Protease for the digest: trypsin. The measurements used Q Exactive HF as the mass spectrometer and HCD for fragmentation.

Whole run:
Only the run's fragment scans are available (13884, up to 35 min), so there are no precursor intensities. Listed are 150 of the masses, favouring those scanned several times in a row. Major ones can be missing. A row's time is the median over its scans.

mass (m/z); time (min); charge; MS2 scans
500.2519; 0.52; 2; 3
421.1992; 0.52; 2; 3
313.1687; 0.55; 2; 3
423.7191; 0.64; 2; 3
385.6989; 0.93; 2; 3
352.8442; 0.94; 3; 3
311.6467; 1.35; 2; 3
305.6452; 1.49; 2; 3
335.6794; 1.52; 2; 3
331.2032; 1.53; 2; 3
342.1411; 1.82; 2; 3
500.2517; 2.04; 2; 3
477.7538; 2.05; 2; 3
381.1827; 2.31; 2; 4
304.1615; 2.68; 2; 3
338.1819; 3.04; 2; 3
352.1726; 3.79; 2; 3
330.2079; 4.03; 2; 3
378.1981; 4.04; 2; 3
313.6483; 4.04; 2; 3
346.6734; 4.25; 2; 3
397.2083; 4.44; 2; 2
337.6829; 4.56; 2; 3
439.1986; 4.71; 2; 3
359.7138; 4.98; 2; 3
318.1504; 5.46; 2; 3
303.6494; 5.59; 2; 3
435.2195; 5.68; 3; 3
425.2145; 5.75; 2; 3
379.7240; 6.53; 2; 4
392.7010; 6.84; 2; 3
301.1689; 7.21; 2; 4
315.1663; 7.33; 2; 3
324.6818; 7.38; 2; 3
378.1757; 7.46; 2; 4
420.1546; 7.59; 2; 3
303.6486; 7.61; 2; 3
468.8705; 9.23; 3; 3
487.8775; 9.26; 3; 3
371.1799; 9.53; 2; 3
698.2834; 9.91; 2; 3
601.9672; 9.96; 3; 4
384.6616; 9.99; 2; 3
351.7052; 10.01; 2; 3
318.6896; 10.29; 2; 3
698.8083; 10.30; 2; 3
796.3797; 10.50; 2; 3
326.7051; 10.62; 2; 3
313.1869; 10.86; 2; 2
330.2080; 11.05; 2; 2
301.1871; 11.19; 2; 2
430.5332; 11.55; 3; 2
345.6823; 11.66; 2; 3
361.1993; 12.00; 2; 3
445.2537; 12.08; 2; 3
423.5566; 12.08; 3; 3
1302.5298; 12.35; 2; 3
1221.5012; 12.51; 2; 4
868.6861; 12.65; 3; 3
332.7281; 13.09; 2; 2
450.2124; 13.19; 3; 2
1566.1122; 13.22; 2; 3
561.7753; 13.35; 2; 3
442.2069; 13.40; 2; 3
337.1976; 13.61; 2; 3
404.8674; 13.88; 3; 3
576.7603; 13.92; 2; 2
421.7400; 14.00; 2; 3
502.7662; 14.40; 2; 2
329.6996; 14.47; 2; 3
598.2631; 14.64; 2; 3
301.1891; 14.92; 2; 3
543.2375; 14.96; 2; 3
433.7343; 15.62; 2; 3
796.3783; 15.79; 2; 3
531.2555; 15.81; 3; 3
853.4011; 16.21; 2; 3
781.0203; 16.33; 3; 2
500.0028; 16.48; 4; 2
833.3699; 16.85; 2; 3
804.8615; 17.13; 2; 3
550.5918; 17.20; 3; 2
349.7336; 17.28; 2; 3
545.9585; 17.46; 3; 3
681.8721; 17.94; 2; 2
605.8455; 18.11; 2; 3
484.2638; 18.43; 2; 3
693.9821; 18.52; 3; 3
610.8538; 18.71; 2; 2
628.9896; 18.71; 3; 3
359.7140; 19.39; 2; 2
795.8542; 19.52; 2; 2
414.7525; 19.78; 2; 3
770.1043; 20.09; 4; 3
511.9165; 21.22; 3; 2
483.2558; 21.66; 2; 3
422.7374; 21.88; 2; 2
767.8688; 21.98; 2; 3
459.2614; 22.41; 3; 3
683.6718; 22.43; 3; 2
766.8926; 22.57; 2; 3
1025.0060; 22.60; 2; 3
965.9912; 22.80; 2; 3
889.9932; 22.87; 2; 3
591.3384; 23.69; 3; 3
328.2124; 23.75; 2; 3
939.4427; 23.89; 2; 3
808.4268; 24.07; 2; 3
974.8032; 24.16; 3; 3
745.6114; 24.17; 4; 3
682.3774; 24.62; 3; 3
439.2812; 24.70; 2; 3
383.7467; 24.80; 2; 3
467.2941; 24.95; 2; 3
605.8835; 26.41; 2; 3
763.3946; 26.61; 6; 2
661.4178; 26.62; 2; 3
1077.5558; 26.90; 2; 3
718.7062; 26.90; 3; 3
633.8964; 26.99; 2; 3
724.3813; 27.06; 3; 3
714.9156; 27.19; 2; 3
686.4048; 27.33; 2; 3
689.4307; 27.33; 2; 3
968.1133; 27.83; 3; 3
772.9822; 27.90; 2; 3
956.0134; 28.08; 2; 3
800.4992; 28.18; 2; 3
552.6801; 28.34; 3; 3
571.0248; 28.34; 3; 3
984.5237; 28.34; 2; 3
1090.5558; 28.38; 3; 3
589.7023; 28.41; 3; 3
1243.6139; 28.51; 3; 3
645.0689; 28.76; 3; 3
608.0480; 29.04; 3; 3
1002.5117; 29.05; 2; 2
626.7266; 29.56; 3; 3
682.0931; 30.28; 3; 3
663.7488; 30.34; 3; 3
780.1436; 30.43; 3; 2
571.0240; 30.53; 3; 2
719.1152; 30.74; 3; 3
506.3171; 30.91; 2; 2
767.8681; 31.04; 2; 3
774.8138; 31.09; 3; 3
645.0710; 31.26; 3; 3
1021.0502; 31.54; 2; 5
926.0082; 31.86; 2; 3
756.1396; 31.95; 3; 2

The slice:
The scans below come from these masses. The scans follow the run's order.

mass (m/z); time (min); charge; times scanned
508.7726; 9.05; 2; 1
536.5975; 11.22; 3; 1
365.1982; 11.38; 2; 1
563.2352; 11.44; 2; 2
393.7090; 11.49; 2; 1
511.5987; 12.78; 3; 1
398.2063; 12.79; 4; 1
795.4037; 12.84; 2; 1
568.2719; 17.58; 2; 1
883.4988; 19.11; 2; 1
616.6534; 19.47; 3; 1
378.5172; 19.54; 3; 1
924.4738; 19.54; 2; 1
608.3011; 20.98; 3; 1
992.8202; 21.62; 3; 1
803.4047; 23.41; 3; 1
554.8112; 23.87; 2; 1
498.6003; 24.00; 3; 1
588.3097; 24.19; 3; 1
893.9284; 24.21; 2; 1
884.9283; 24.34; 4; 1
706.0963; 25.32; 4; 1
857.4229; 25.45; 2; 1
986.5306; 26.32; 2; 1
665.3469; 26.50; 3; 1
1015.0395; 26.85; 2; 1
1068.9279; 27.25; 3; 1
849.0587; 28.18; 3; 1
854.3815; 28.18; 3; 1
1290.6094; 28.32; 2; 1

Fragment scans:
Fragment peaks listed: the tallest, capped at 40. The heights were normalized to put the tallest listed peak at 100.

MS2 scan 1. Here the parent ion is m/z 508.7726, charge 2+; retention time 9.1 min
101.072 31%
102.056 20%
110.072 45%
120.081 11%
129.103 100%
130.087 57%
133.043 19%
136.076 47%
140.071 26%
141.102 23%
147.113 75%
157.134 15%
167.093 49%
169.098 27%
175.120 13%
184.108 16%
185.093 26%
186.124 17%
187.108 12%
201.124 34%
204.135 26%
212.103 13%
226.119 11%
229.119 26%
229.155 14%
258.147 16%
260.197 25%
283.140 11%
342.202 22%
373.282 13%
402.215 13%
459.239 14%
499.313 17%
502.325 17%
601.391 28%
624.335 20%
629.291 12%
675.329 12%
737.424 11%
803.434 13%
What it could be:
1. VNKDD[Carbamidomethyl]IQK | speculative, 35%
2. VNKD[Carbamidomethyl]DIQK | speculative, 35%
3. other | speculative, 30%
Matched peaks for the leading candidate: y1 +K (147.113); y5 (675.329); y6 +K (803.434); y6++ (402.215); y7++ +N (459.239); b5 (629.291); y1-H2O (129.103); y1-NH3 (130.087); y2-NH3 (258.147); a2 (186.124); imm. Q (101.072)

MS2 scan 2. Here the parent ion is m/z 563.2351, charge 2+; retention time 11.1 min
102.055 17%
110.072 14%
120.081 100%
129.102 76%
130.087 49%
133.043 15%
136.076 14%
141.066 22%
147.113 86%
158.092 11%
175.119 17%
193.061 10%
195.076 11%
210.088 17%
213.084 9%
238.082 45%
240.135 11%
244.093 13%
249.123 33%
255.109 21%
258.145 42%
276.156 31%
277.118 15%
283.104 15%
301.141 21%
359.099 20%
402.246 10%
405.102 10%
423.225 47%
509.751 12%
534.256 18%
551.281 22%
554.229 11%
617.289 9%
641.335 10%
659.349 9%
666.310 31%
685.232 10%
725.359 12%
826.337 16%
What it could be:
1. [Carbamidomethyl]-QNC[Carbamidomethyl]DQFEK | fair, 70%
2. other | speculative, 30%
Matched peaks: y1 +K (147.113); y2 +E (276.156); y3 +F (423.225); y4 +Q (551.281); y5 +D (666.310); y6 +C[Carbamidomethyl] (826.337); y1-H2O (129.102); y1-NH3 (130.087); y2-H2O (258.145); y4-NH3 (534.256); b2-NH3 (283.104); b5-H2O (685.232); a1 (158.092); precursor-H2O++ (554.229); int(DQ) (244.093); int(FE-CO) (249.123); int(FE) (277.118); imm. E (102.055); imm. F (120.081); imm. C(cam) (133.043)

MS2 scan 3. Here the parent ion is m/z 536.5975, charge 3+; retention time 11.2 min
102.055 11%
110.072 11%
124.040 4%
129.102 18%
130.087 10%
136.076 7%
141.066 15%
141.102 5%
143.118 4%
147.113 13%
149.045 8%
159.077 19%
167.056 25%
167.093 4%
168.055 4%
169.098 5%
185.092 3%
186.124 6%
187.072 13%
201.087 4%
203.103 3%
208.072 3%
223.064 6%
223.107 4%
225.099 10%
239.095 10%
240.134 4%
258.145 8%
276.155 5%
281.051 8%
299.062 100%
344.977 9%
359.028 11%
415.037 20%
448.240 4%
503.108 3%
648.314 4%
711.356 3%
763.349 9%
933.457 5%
What it could be:
1. GETTTK[Carbamidomethyl]AVDAETAEK | fair, 65%
2. [Carbamidomethyl]-GETTTKAVDAETAEK | speculative, 5%
3. other | speculative, 30%
Matched peaks for the leading candidate: y1 +K (147.113); y2 +E (276.155); y4 +TA (448.240); y6 +AE (648.314); y7 +D (763.349); y9 +AV (933.457); y13++ (711.356); b2 +GE (187.072); y1-H2O (129.102); y1-NH3 (130.087); y2-H2O (258.145); a2 (159.077); imm. E (102.055)

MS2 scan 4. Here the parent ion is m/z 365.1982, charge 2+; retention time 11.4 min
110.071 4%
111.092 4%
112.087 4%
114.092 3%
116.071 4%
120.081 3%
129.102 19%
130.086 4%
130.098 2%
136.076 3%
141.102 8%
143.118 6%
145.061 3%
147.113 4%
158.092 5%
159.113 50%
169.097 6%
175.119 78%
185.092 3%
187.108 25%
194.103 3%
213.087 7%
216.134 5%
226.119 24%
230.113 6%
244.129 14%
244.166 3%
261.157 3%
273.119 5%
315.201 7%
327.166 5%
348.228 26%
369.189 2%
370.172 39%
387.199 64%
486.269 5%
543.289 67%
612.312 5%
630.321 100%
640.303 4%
What it could be:
1. VSGVPDR | firm, 99%
Matched peaks: y1 +R (175.119); y3 +PD (387.199); y4 +V (486.269); y5 +G (543.289); y6 +S (630.321); b2 +VS (187.108); b3 +G (244.129); y1-NH3 (158.092); y2-NH3 (273.119); y3-H2O (369.189); y3-NH3 (370.172); y6-H2O (612.312); b2-H2O (169.097); b3-H2O (226.119); a2 (159.113); a3 (216.134); int(SG) (145.061); int(PD-CO) (185.092); int(PD) (213.087); imm. R-NH3 (112.087)

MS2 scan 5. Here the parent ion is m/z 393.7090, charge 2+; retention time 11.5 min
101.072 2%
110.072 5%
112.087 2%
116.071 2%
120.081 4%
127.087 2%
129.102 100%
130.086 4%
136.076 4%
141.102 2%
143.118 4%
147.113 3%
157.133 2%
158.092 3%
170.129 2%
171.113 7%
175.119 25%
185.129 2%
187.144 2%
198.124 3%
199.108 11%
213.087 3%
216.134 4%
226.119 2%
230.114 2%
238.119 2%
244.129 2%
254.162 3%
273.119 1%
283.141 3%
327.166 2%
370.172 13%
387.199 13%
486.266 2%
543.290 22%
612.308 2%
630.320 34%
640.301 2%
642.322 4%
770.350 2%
Compared with scan 4, this peptide measures about 57.02 Da heavier. Recurring here: that scan's y1, y3, y4, y5 and y6. Moved by the same mass: that scan's b2 to 244.129.
What it could be:
1. [Carbamidomethyl]-VSGVPDR | good, 85%
2. other | speculative, 15%
Matched peaks: y1 +R (175.119); y3 +PD (387.199); y4 +V (486.266); y5 +G (543.290); y6 +S (630.320); b2 +[Carbamidomethyl]-VS (244.129); y1-NH3 (158.092); y2-NH3 (273.119); y3-NH3 (370.172); b2-H2O (226.119); b3-H2O (283.141); a1 (129.102); a2 (216.134); int(PD) (213.087); imm. R-NH3 (112.087)

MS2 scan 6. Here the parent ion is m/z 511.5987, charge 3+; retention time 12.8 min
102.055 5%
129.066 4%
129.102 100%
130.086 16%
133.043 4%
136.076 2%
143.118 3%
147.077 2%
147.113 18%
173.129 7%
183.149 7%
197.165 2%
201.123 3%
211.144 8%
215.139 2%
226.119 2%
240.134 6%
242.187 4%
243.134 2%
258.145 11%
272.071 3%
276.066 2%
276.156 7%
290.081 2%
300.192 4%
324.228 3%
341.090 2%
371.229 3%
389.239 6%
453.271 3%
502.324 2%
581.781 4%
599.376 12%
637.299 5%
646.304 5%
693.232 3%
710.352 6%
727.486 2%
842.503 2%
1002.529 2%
What it could be:
1. LKEC[Carbamidomethyl]C[Carbamidomethyl]DKPLLEK | firm, 99%
Matched peaks: y1 +K (147.113); y2 +E (276.156); y3 +L (389.239); y4 +L (502.324); y5 +P (599.376); y5++ (300.192); y7 +DK (842.503); y8 +C[Carbamidomethyl] (1002.529); y9++ +C[Carbamidomethyl] (581.781); y10++ +E (646.304); y11++ +K (710.352); b2 +LK (242.187); b3 +E (371.229); y1-H2O (129.102); y1-NH3 (130.086); y2-H2O (258.145); y10-H2O++ (637.299); int(PLL) (324.228); int(PLLE) (453.271); imm. E (102.055); imm. C(cam) (133.043)

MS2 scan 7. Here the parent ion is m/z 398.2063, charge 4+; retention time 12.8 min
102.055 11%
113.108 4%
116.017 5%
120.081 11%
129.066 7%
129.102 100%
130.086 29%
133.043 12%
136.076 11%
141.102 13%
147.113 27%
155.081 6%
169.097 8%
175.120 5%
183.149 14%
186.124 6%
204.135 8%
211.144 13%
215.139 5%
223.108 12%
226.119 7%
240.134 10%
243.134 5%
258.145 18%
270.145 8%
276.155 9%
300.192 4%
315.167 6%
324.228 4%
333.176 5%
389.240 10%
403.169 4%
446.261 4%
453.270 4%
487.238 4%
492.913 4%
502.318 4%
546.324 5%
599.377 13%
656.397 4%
Relative to scan 6, this peptide measures about 57.02 Da heavier. The peaks in common include scan 6's y1, y2, y3, y5 and y5++.
What it could be:
1. [Carbamidomethyl]-LKEC[Carbamidomethyl]C[Carbamidomethyl]DKPLLEK | tentative, 60%
2. LKE[Carbamidomethyl]C[Carbamidomethyl]C[Carbamidomethyl]DKPLLEK | speculative, 5%
3. other | speculative, 35%
Matched peaks for the leading candidate: y1 +K (147.113); y2 +E (276.155); y3 +L (389.240); y5 +PL (599.377); y5++ (300.192); y1-H2O (129.102); y1-NH3 (130.086); y2-H2O (258.145); b2-H2O++ (141.102); int(PLL) (324.228); int(PLLE) (453.270); imm. E (102.055); imm. C(cam) (133.043)

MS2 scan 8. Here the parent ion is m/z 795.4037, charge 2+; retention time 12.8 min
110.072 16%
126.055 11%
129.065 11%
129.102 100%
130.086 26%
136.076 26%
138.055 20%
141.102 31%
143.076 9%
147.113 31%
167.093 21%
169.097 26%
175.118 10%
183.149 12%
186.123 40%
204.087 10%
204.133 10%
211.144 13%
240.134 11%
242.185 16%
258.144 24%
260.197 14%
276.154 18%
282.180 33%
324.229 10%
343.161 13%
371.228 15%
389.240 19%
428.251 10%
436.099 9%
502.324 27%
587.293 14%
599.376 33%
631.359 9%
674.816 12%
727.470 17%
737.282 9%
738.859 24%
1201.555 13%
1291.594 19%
What it could be:
1. [Carbamidomethyl]-LKEC[Carbamidomethyl]C[Carbamidomethyl]DKPLLEK | tentative, 40%
2. LKE[Carbamidomethyl]C[Carbamidomethyl]C[Carbamidomethyl]DKPLLEK | speculative, 20%
3. LK[Carbamidomethyl]EC[Carbamidomethyl]C[Carbamidomethyl]DKPLLEK | speculative, 10%
4. other | speculative, 30%
Matched peaks for the leading candidate: y1 +K (147.113); y2 +E (276.154); y3 +L (389.240); y4 +L (502.324); y5 +P (599.376); y6 +K (727.470); y10 (1291.594); b3 +[Carbamidomethyl]-LKE (428.251); b9 (1201.555); y1-H2O (129.102); y1-NH3 (130.086); y2-H2O (258.144); y3-H2O (371.228); b2-NH3 (282.180); int(PLL) (324.229); int(C[Carbamidomethyl]C[Carbamidomethyl]D) (436.099)

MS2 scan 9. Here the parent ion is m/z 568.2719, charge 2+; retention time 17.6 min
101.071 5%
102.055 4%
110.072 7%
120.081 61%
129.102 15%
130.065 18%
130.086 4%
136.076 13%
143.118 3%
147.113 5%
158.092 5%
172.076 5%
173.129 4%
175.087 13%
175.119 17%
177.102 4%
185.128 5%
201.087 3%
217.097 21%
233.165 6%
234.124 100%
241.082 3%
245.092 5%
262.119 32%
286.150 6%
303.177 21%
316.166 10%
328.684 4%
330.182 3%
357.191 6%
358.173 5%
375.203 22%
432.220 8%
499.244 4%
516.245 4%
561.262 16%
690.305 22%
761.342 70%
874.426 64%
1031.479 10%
What it could be:
1. NFLAEEEQR | firm, 99%
Matched peaks: y1 +R (175.119); y2 +Q (303.177); y3 +E (432.220); y4 +E (561.262); y5 +E (690.305); y6 +A (761.342); y7 +L (874.426); b2 +NF (262.119); b3 +L (375.203); y1-NH3 (158.092); y2-NH3 (286.150); b2-NH3 (245.092); b3-H2O (357.191); b3-NH3 (358.173); a2 (234.124); int(LA) (185.128); int(AE) (201.087); imm. Q (101.071); imm. E (102.055); imm. F (120.081)

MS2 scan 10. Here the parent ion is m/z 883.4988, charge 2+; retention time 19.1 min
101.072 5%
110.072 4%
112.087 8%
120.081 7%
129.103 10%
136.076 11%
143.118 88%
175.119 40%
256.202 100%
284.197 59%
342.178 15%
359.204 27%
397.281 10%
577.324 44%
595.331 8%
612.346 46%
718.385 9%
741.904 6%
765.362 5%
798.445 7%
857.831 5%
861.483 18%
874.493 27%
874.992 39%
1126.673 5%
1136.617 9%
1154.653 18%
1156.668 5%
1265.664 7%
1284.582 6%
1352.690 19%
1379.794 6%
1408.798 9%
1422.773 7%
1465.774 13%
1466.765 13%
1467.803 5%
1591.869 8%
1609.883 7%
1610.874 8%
What it could be:
1. [Carbamidomethyl]-LLISEGNTLRPGVPSR | tentative, 40%
2. other | tentative, 60%
Matched peaks: y1 +R (175.119); y3 +PS (359.204); y6 +PGV (612.346); y11++ (577.324); y14++ +ISE (741.904); y15++ +L (798.445); b2 +[Carbamidomethyl]-LL (284.197); b3 +I (397.281); b10 (1154.653); b15 (1591.869); y3-NH3 (342.178); y11-NH3 (1136.617); y12-NH3 (1265.664); y13-NH3 (1352.690); y14-NH3 (1465.774); a1 (143.118); a2 (256.202); precursor-H2O++ (874.493); precursor-NH3++ (874.992); imm. R-NH3 (112.087); y14-NH3 13C (1466.765)

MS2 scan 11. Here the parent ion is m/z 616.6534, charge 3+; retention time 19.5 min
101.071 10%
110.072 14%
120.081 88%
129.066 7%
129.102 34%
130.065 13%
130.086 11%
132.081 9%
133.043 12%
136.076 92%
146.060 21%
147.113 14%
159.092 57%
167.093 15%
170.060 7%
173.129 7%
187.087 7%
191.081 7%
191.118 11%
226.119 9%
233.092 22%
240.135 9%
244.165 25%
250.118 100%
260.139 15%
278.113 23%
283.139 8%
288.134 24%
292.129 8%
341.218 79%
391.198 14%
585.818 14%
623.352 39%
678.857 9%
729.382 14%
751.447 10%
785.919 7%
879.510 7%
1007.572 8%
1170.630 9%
What it could be:
1. NYLTWYQQKPGQPPK | firm, 99%
Matched peaks: y1 +K (147.113); y2 +P (244.165); y3 +P (341.218); y6 +PGQ (623.352); y7 +K (751.447); y8 +Q (879.510); y9 +Q (1007.572); y10 +Y (1170.630); y10++ (585.818); y11++ +W (678.857); y12++ +T (729.382); y13++ +L (785.919); b2 +NY (278.113); b3 +L (391.198); y1-H2O (129.102); y1-NH3 (130.086); a2 (250.118); int(QP) (226.119); int(TW-CO) (260.139); int(PGQ) (283.139); int(TW) (288.134); int(YQ) (292.129); imm. Q (101.071); imm. Y (136.076); imm. W (159.092)

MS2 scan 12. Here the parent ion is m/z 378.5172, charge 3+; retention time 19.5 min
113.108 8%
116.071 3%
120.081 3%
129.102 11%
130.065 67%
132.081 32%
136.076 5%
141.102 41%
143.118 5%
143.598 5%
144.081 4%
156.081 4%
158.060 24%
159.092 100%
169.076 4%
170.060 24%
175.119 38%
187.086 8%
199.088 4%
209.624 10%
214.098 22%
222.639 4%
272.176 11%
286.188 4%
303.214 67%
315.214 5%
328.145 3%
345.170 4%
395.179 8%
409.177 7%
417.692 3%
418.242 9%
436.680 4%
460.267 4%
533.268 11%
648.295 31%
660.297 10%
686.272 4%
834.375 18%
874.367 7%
What it could be:
1. IWWDDDKR | good, 95%
Matched peaks: y1 +R (175.119); y2 +K (303.214); y3 +D (418.242); y3++ (209.624); y4 +D (533.268); y5 +D (648.295); y6 +W (834.375); y6++ (417.692); y2-NH3 (286.188); y2-NH3++ (143.598); y6-NH3++ (409.177); a2 (272.176); imm. W (159.092)

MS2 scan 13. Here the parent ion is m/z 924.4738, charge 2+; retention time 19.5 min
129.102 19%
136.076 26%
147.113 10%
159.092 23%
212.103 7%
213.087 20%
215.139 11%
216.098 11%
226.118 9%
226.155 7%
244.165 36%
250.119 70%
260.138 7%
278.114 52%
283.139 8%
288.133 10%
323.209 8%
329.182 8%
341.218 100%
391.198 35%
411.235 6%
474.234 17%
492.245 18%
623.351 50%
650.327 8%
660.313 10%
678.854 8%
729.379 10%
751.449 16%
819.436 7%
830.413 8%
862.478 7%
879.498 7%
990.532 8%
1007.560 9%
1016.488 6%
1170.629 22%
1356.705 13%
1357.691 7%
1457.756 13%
Same neutral mass as scan 11, at another charge and at about the same time. Recurring here: that scan's y3, y6, y7, y8, y9, y10, y11++ and y12++.
What it could be:
1. NYLTWYQQKPGQPPK | firm, 99%
Matched peaks: y1 +K (147.113); y2 +P (244.165); y3 +P (341.218); y6 +PGQ (623.351); y7 +K (751.449); y8 +Q (879.498); y9 +Q (1007.560); y10 +Y (1170.629); y11 +W (1356.705); y11++ (678.854); y12 +T (1457.756); y12++ (729.379); b2 +NY (278.114); b3 +L (391.198); b4 +T (492.245); y1-H2O (129.102); y2-H2O (226.155); y3-H2O (323.209); y8-NH3 (862.478); y9-NH3 (990.532); b4-H2O (474.234); b5-H2O (660.313); a2 (250.119); int(LT) (215.139); int(QP) (226.118); int(TW-CO) (260.138); int(PGQ) (283.139); int(TW) (288.133); int(QKPG) (411.235); imm. Y (136.076); imm. W (159.092)

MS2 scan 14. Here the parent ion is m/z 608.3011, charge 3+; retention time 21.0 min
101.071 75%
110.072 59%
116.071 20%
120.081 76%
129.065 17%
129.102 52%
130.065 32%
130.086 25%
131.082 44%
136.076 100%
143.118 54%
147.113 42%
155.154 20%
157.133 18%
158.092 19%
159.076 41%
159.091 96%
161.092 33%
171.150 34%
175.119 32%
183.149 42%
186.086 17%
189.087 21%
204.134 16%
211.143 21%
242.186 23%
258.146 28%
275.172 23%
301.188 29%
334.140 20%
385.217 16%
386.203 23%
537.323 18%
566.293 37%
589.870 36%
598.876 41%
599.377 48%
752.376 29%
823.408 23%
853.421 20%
What it could be:
1. ASGNIHNYLTWYQQK | good, 90%
Matched peaks: y1 +K (147.113); y2 +Q (275.172); y4 +YQ (566.293); y5 +W (752.376); y6 +T (853.421); b2 +AS (159.076); y1-H2O (129.102); y1-NH3 (130.086); y2-NH3 (258.146); y3-H2O (385.217); y3-NH3 (386.203); a2 (131.082); imm. Q (101.071); imm. H (110.072); imm. Y (136.076); imm. W (159.091)

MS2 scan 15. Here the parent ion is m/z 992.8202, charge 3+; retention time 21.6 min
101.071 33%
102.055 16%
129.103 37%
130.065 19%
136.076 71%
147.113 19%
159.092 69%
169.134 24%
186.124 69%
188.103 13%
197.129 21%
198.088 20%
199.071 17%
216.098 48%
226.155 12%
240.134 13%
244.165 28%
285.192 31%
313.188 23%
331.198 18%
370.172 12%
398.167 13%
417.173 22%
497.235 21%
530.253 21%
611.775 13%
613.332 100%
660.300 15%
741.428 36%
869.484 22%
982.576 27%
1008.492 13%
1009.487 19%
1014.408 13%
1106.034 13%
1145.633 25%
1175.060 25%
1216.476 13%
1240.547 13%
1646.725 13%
What it could be:
1. SSQS[Formyl]IVHSNGNTYLEWYLQKPGQSPK | speculative, 10%
2. S[Formyl]SQSIVHSNGNTYLEWYLQKPGQSPK | speculative, 10%
3. SS[Formyl]QSIVHSNGNTYLEWYLQKPGQSPK | speculative, 10%
4. SSQSIVHS[Formyl]NGNTYLEWYLQKPGQSPK | speculative, 10%
5. other | tentative, 60%
Matched peaks for the leading candidate: y1 +K (147.113); y2 +P (244.165); y3 +S (331.198); y6 +PGQ (613.332); y7 +K (741.428); y8 +Q (869.484); y9 +L (982.576); y10 +Y (1145.633); b12 (1240.547); y1-H2O (129.103); y2-H2O (226.155); y3-H2O (313.188); b12-H2O++ (611.775); int(SQ-CO) (188.103); int(SQ-H2O) (198.088); int(SQ) (216.098); int(PGQS) (370.172); imm. Q (101.071); imm. E (102.055); imm. Y (136.076); imm. W (159.092)

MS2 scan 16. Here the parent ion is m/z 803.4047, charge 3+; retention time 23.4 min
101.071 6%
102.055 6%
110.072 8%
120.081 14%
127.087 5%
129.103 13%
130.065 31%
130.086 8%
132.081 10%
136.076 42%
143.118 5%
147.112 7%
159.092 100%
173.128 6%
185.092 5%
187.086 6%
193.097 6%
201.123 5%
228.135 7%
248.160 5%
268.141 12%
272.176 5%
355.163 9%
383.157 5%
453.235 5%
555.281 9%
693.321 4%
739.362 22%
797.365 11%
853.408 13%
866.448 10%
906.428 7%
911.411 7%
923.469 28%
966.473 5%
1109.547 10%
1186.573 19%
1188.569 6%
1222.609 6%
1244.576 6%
What it could be: unassigned

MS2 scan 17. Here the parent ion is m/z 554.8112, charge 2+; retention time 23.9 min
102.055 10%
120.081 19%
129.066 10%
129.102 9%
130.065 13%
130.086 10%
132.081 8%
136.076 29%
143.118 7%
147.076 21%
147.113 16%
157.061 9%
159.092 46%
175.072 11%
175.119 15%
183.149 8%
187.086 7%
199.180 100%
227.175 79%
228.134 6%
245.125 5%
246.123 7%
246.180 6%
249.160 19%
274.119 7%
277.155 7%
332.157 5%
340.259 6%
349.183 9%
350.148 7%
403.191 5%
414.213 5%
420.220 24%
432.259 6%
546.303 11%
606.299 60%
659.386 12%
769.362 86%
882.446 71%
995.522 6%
What it could be: no reliable match

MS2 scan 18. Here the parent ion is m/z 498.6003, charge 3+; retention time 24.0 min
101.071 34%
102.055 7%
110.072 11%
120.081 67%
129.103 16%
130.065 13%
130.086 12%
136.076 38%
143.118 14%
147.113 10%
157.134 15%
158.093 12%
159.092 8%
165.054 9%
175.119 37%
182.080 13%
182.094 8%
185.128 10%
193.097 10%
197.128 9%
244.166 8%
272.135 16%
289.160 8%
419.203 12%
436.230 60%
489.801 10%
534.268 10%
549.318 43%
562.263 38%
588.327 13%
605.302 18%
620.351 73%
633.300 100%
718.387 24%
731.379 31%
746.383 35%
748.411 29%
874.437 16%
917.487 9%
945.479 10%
What it could be:
1. RFEEALQAIFNR | firm, 99%
Matched peaks: y1 +R (175.119); y2 +N (289.160); y3 +F (436.230); y4 +I (549.318); y5 +A (620.351); y6 +Q (748.411); b4 (562.263); b5 +A (633.300); b6 +L (746.383); b7 +Q (874.437); b8 +A (945.479); y1-NH3 (158.093); y2-NH3 (272.135); y3-NH3 (419.203); y6-NH3 (731.379); a4 (534.268); a5 (605.302); a6 (718.387); a8 (917.487); int(AL-CO) (157.134); int(AL) (185.128); imm. Q (101.071); imm. E (102.055); imm. F (120.081)

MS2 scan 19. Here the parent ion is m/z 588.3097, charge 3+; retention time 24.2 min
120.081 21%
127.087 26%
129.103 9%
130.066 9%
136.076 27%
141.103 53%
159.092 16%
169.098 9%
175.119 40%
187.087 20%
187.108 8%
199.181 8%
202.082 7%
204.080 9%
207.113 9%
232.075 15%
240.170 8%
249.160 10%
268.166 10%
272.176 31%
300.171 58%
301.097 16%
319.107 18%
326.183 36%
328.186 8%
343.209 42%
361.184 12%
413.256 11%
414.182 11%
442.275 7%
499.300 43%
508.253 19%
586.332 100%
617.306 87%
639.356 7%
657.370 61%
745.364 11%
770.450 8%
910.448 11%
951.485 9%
What it could be:
1. LWIYS[Formyl]TSNLASGVPAR | speculative, 35%
2. LWIYSTS[Formyl]NLASGVPAR | speculative, 35%
3. LWIYST[Formyl]SNLASGVPAR | speculative, 15%
Matched peaks for the leading candidate: y1 +R (175.119); y3 +PA (343.209); y4 +V (442.275); y5 +G (499.300); y6 +S (586.332); y7 +A (657.370); y8 +L (770.450); b2 +LW (300.171); b3 +I (413.256); y3-NH3 (326.183); y7-H2O (639.356); a2 (272.176); int(PA-CO) (141.103); int(PA) (169.098); int(SN) (202.082); int(VPA) (268.166); imm. Y (136.076); imm. W (159.092)

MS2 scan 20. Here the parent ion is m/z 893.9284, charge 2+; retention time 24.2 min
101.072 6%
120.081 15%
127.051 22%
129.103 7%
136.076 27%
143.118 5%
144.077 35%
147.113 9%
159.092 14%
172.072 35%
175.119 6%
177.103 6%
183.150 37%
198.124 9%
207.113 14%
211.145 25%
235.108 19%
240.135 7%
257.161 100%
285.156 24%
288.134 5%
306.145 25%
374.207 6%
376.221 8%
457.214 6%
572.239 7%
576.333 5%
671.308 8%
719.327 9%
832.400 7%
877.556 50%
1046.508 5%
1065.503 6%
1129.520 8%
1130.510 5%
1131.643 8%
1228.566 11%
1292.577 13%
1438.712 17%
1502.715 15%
What it could be:
1. [Carbamidomethyl]-NLPIYSEEIVDM[Oxidation]YK | good, 90%
Matched peaks: y1 +K (147.113); y3 +M[Oxidation]Y (457.214); y4 +D (572.239); y5 +V (671.308); y9 (1129.520); y10 +Y (1292.577); y12 +PI (1502.715); b1 +[Carbamidomethyl]-N (172.072); b2 +L (285.156); y1-H2O (129.103); y12-CH4SO (1438.712); a1 (144.077); a2 (257.161); int(LP-CO) (183.150); int(LP) (211.145); int(PIY) (374.207); int(PIYSEE) (719.327); imm. Y (136.076)

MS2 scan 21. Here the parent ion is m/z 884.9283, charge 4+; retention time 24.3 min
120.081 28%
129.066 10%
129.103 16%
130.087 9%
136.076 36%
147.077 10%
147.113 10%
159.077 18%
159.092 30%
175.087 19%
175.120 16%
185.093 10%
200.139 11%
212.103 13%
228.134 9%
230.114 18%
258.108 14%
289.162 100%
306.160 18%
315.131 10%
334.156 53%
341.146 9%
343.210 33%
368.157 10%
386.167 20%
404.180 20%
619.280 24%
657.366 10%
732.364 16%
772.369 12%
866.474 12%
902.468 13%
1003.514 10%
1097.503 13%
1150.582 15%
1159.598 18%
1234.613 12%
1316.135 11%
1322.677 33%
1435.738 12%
What it could be:
1. SSTGAVTTSNYANWVQEKPDHLFTGLIGGT[Formyl]SNR | speculative, 25%
2. SSTGAVTTSNYANWVQEKPDHLFTGLIGGTS[Formyl]NR | speculative, 10%
3. other | fair, 65%
Matched peaks for the leading candidate: y1 +R (175.120); y2 +N (289.162); y6 (619.280); y7 +I (732.364); y9 +GL (902.468); y10 +T (1003.514); y11 +F (1150.582); y22++ (1234.613); y23++ +Y (1316.135); b5 (404.180); b3-H2O (258.108); b4-H2O (315.131); b5-H2O (386.167); a2 (147.077); int(GA) (129.066); int(TG) (159.077); int(VQ-CO) (200.139); int(TGA-H2O) (212.103); int(VQ) (228.134); int(TGA) (230.114); imm. F (120.081); imm. Y (136.076); imm. W (159.092)

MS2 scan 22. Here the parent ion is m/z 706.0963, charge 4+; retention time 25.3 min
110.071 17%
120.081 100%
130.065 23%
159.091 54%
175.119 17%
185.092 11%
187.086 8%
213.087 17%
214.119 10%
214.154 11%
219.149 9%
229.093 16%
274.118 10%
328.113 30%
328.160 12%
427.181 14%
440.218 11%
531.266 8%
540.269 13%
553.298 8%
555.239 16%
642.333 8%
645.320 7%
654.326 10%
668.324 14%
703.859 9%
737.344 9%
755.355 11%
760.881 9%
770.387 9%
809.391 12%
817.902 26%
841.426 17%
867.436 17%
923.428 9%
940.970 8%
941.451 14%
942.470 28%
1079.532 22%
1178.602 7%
What it could be:
1. DPDVQISWFVNNVEVHTAQTQTHR | firm, 98%
Matched peaks: y1 +R (175.119); y5 (642.333); y6 +Q (770.387); y7 +A (841.426); y8 +T (942.470); y9 +H (1079.532); y9++ (540.269); y10 +V (1178.602); y11++ +E (654.326); y12++ +V (703.859); y13++ +N (760.881); y14++ +N (817.902); y15++ +V (867.436); y16++ +F (940.970); b2 +DP (213.087); b3 +D (328.113); b4 +V (427.181); b5 +Q (555.239); b6 +I (668.324); b7 +S (755.355); y9-H2O++ (531.266); y11-H2O++ (645.320); y14-NH3++ (809.391); b7-H2O (737.344); b8-H2O (923.428); a2 (185.092); int(VN) (214.119); int(NN) (229.093); int(SW) (274.118); int(VNN) (328.160); int(PDVQI) (553.298); imm. H (110.071); imm. F (120.081); imm. W (159.091)

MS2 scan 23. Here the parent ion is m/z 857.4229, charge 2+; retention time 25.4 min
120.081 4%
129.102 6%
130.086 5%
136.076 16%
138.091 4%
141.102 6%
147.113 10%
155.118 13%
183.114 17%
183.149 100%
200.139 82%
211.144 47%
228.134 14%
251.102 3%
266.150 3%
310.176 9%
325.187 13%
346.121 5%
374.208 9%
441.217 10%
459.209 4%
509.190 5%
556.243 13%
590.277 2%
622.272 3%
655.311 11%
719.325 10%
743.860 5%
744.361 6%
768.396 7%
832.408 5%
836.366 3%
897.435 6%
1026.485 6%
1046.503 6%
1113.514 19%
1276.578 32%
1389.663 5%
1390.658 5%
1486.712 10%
What it could be:
1. NLPIYSEEIVDMYK | firm, 99%
Matched peaks: y1 +K (147.113); y2 +Y (310.176); y3 +M (441.217); y4 +D (556.243); y5 +V (655.311); y6 +I (768.396); y7 +E (897.435); y8 +E (1026.485); y9 +S (1113.514); y10 +Y (1276.578); y11 +I (1389.663); y12 +P (1486.712); y12++ (743.860); b2 +NL (228.134); b3 +P (325.187); y1-H2O (129.102); y1-NH3 (130.086); a2 (200.139); int(LP-CO) (183.149); int(LP) (211.144); int(YS) (251.102); int(PIY) (374.208); int(SEEI) (459.209); int(YSEE) (509.190); int(PIYSEE) (719.325); imm. Y (136.076); y12++ 13C (744.361); y11 13C (1390.658)

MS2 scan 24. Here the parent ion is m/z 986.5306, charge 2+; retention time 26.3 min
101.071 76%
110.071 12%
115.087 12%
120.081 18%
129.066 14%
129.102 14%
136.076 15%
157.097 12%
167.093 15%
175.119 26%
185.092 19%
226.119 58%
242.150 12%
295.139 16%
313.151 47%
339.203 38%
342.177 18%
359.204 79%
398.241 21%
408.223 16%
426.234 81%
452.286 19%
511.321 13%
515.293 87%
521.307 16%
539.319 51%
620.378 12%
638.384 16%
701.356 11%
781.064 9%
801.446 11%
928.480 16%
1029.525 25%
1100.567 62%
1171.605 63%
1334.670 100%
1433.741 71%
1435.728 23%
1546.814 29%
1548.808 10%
What it could be:
1. SPQLLVYAATNLADGVPSR | firm, 99%
Matched peaks: y1 +R (175.119); y3 +PS (359.204); y5 +GV (515.293); y7 +AD (701.356); y9 +NL (928.480); y10 +T (1029.525); y11 +A (1100.567); y12 +A (1171.605); y13 +Y (1334.670); y14 +V (1433.741); y15 +L (1546.814); b2 +SP (185.092); b3 +Q (313.151); b4 +L (426.234); b5 +L (539.319); b6 +V (638.384); b7 +Y (801.446); y3-NH3 (342.177); b3-H2O (295.139); b4-H2O (408.223); b5-H2O (521.307); b6-H2O (620.378); a2 (157.097); a4 (398.241); a5 (511.321); int(PQ) (226.119); int(QL) (242.150); int(PQL) (339.203); int(PQLL) (452.286); imm. Q (101.071); imm. Y (136.076)

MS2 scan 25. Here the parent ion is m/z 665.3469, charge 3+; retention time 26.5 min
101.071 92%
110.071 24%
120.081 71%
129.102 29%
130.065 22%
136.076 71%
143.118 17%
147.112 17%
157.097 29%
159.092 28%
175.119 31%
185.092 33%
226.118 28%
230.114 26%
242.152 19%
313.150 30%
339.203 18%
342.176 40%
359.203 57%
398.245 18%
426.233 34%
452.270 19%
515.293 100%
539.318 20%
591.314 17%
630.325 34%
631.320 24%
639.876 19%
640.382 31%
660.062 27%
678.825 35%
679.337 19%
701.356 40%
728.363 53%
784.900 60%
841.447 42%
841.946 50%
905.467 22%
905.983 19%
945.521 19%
What it could be: no reliable match

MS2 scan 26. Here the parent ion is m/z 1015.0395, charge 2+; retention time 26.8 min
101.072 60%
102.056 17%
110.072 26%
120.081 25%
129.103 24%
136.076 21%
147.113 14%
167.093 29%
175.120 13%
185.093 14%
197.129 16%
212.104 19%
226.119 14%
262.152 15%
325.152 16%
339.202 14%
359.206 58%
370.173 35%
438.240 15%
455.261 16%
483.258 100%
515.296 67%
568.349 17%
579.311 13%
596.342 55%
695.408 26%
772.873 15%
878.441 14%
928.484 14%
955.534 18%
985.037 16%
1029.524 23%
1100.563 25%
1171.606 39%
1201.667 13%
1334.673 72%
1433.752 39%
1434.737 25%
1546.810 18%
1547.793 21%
Against scan 24, this peptide measures about 57.02 Da heavier. Recurring here: that scan's y5, y9, y10, y11, y12, y13, y14 and y15. Moved by the same mass: scan 24's b3 to 370.173, b4 to 483.258, b5 to 596.342, b6 to 695.408.
What it could be:
1. [Carbamidomethyl]-SPQLLVYAATNLADGVPSR | tentative, 50%
2. other | tentative, 50%
Matched peaks: y1 +R (175.120); y2 +S (262.152); y3 +P (359.206); y5 +GV (515.296); y9 (928.484); y10 +T (1029.524); y11 +A (1100.563); y12 +A (1171.606); y13 +Y (1334.673); y14 +V (1433.752); y15 +L (1546.810); b3 +[Carbamidomethyl]-SPQ (370.173); b4 +L (483.258); b5 +L (596.342); b6 +V (695.408); b5-NH3 (579.311); a4 (455.261); a5 (568.349); int(PS) (185.093); int(VP) (197.129); int(PQ) (226.119); int(PQL) (339.202); imm. Q (101.072); imm. Y (136.076)

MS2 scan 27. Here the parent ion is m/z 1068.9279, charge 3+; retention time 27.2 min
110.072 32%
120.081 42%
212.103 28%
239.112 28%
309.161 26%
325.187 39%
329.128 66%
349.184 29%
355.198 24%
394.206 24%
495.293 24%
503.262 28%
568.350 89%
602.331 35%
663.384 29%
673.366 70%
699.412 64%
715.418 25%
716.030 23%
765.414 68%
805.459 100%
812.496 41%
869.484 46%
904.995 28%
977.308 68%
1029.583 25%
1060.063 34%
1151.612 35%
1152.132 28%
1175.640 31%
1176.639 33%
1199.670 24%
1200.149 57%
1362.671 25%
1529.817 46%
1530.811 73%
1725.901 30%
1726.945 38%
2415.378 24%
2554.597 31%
What it could be:
1. AAPAPGAVAVPPPGPGVAPVPTGVFTDIPISNIR isolated at M+2 | tentative, 60%
2. other | tentative, 40%
Matched peaks: y6 (699.412); y7 +I (812.496); y10 +FTD (1175.640); y14 (1529.817); y14++ (765.414); y24++ (1199.670); b10 (805.459); int(GPG) (212.103); int(PGAV) (325.187); int(PPPG) (349.184); int(VPTG) (355.198); int(PAPGA) (394.206); int(PGAVAV) (495.293); int(PPPGPG) (503.262); imm. F (120.081); y10 13C (1176.639); y14 13C (1530.811)

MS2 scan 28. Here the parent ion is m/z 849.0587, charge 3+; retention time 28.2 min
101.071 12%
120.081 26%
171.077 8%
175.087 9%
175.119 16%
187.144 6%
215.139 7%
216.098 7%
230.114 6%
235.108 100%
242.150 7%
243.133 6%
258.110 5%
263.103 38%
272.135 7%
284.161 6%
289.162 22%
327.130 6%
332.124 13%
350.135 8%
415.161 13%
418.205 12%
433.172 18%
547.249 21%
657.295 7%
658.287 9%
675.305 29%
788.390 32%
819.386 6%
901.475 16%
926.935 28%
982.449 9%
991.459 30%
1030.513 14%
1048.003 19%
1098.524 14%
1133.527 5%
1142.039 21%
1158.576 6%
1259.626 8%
What it could be:
1. DFSTLESQLQDTQELLQEENR plus a sodium ion in place of a proton (+21.982 Da), site not determined | good, 90%
Matched peaks: y1 +R (175.119); y2 +N (289.162); y3 +E (418.205); y4 +E (547.249); y5 +Q (675.305); y6 +L (788.390); y7 +L (901.475); y8 +E (1030.513); y9 +Q (1158.576); y10 +T (1259.626); y13++ +LQD[Cation:Na] (819.386); y15++ +SQ (926.935); y16++ +E (991.459); y17++ +L (1048.003); y18++ +T (1098.524); y19++ +S (1142.039); b2 +DF (263.103); b3 +S (350.135); y2-NH3 (272.135); y5-H2O (657.295); y16-H2O++ (982.449); y19-NH3++ (1133.527); b3-H2O (332.124); b4-H2O (433.172); a2 (235.108); int(TL-CO) (187.144); int(TL) (215.139); int(SQ) (216.098); int(TQ) (230.114); int(QL) (242.150); int(LE) (243.133); int(QE) (258.110); imm. Q (101.071); imm. F (120.081)

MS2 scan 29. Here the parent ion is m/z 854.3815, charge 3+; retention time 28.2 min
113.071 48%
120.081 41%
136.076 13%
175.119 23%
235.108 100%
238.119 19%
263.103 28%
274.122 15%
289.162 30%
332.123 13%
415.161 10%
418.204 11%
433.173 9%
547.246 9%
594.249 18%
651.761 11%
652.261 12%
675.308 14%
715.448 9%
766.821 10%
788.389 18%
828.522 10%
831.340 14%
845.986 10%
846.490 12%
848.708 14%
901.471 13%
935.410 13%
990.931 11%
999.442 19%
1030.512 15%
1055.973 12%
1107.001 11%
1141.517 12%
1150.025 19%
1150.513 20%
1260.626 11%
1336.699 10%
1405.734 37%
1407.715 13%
Against scan 28, the neutral mass is about 15.97 Da heavier. Shared peaks include scan 28's y1, y2, y3, y4, y5, y6, y7 and y8. Shifted by that mass, divided by the ion's charge: that scan's y16++ to 999.442, y17++ to 1055.973, y19++ to 1150.025.
What it could be:
1. DFSTLESQLQDTQELLQEENR + a calcium ion in place of two protons (+37.947 Da) (site open) | good, 90%
Matched peaks: y1 +R (175.119); y2 +N (289.162); y3 +E (418.204); y4 +E (547.246); y4++ (274.122); y5 +Q (675.308); y6 +L (788.389); y7 +L (901.471); y8 +E (1030.512); y16++ (999.442); y17++ +L (1055.973); y19++ +ST (1150.025); b2 +DF (263.103); y16-NH3++ (990.931); y19-NH3++ (1141.517); b3-H2O (332.123); b4-H2O (433.173); a2 (235.108); precursor-NH3+++ (848.708); imm. F (120.081)

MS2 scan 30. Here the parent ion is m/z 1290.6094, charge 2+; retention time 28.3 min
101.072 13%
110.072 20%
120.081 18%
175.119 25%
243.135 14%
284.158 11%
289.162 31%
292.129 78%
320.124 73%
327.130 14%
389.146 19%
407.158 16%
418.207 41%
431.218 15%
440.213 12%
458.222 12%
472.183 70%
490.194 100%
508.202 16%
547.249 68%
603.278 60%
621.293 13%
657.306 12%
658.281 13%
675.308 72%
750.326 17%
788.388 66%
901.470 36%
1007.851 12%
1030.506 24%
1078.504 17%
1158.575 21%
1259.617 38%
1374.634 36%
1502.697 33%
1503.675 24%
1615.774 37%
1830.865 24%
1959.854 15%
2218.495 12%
Relative to scan 29, this peptide measures about 19.08 Da heavier. Shared peaks include scan 29's y1, y2, y3, y4, y5, y6, y7 and y8.
What it could be:
1. [Carbamidomethyl]-DFSTLESQLQDTQELLQEENR | fair, 70%
2. other | speculative, 30%
Matched peaks: y1 +R (175.119); y2 +N (289.162); y3 +E (418.207); y4 +E (547.249); y5 +Q (675.308); y6 +L (788.388); y7 +L (901.470); y8 +E (1030.506); y9 +Q (1158.575); y10 +T (1259.617); y11 +D (1374.634); y12 +Q (1502.697); y13 +L (1615.774); y15 +SQ (1830.865); b2 +[Carbamidomethyl]-DF (320.124); b3 +S (407.158); b4 +T (508.202); b5 +L (621.293); b6 +E (750.326); b9 +SQL (1078.504); y5-H2O (657.306); y5-NH3 (658.281); b3-H2O (389.146); b4-H2O (490.194); b5-H2O (603.278); a2 (292.129); int(LE) (243.135); int(LESQ) (458.222); imm. Q (101.072); imm. F (120.081)

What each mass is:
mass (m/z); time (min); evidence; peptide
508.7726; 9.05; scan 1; VNKDD[Carbamidomethyl]IQK (only a guess)
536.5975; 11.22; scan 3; GETTTK[Carbamidomethyl]AVDAETAEK (uncertain)
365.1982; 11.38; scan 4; VSGVPDR
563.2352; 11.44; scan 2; [Carbamidomethyl]-QNC[Carbamidomethyl]DQFEK (uncertain)
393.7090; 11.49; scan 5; [Carbamidomethyl]-VSGVPDR
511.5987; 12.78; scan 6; LKEC[Carbamidomethyl]C[Carbamidomethyl]DKPLLEK
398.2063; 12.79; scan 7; [Carbamidomethyl]-LKEC[Carbamidomethyl]C[Carbamidomethyl]DKPLLEK (uncertain)
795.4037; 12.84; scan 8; [Carbamidomethyl]-LKEC[Carbamidomethyl]C[Carbamidomethyl]DKPLLEK (only a guess)
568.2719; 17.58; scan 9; NFLAEEEQR
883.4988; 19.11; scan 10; [Carbamidomethyl]-LLISEGNTLRPGVPSR (only a guess)
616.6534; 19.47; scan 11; NYLTWYQQKPGQPPK
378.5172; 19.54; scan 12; IWWDDDKR
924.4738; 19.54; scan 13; NYLTWYQQKPGQPPK
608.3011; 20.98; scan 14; ASGNIHNYLTWYQQK
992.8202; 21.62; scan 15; SSQS[Formyl]IVHSNGNTYLEWYLQKPGQSPK (only a guess)
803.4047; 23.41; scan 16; no label
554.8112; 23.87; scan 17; no label
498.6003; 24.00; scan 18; RFEEALQAIFNR
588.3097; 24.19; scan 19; LWIYS[Formyl]TSNLASGVPAR (site uncertain)
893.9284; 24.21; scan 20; [Carbamidomethyl]-NLPIYSEEIVDM[Oxidation]YK
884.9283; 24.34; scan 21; SSTGAVTTSNYANWVQEKPDHLFTGLIGGT[Formyl]SNR (only a guess)
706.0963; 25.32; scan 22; DPDVQISWFVNNVEVHTAQTQTHR
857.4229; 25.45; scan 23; NLPIYSEEIVDMYK
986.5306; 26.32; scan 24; SPQLLVYAATNLADGVPSR
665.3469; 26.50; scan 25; no label
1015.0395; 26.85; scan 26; [Carbamidomethyl]-SPQLLVYAATNLADGVPSR (uncertain)
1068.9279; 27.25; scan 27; AAPAPGAVAVPPPGPGVAPVPTGVFTDIPISNIR isolated at M+2 (uncertain)
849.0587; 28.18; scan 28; DFSTLESQLQDTQELLQEENR + a sodium ion in place of a proton (+21.982 Da) (site open)
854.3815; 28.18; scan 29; DFSTLESQLQDTQELLQEENR + a calcium ion in place of two protons (+37.947 Da) (site open)
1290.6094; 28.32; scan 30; [Carbamidomethyl]-DFSTLESQLQDTQELLQEENR (uncertain)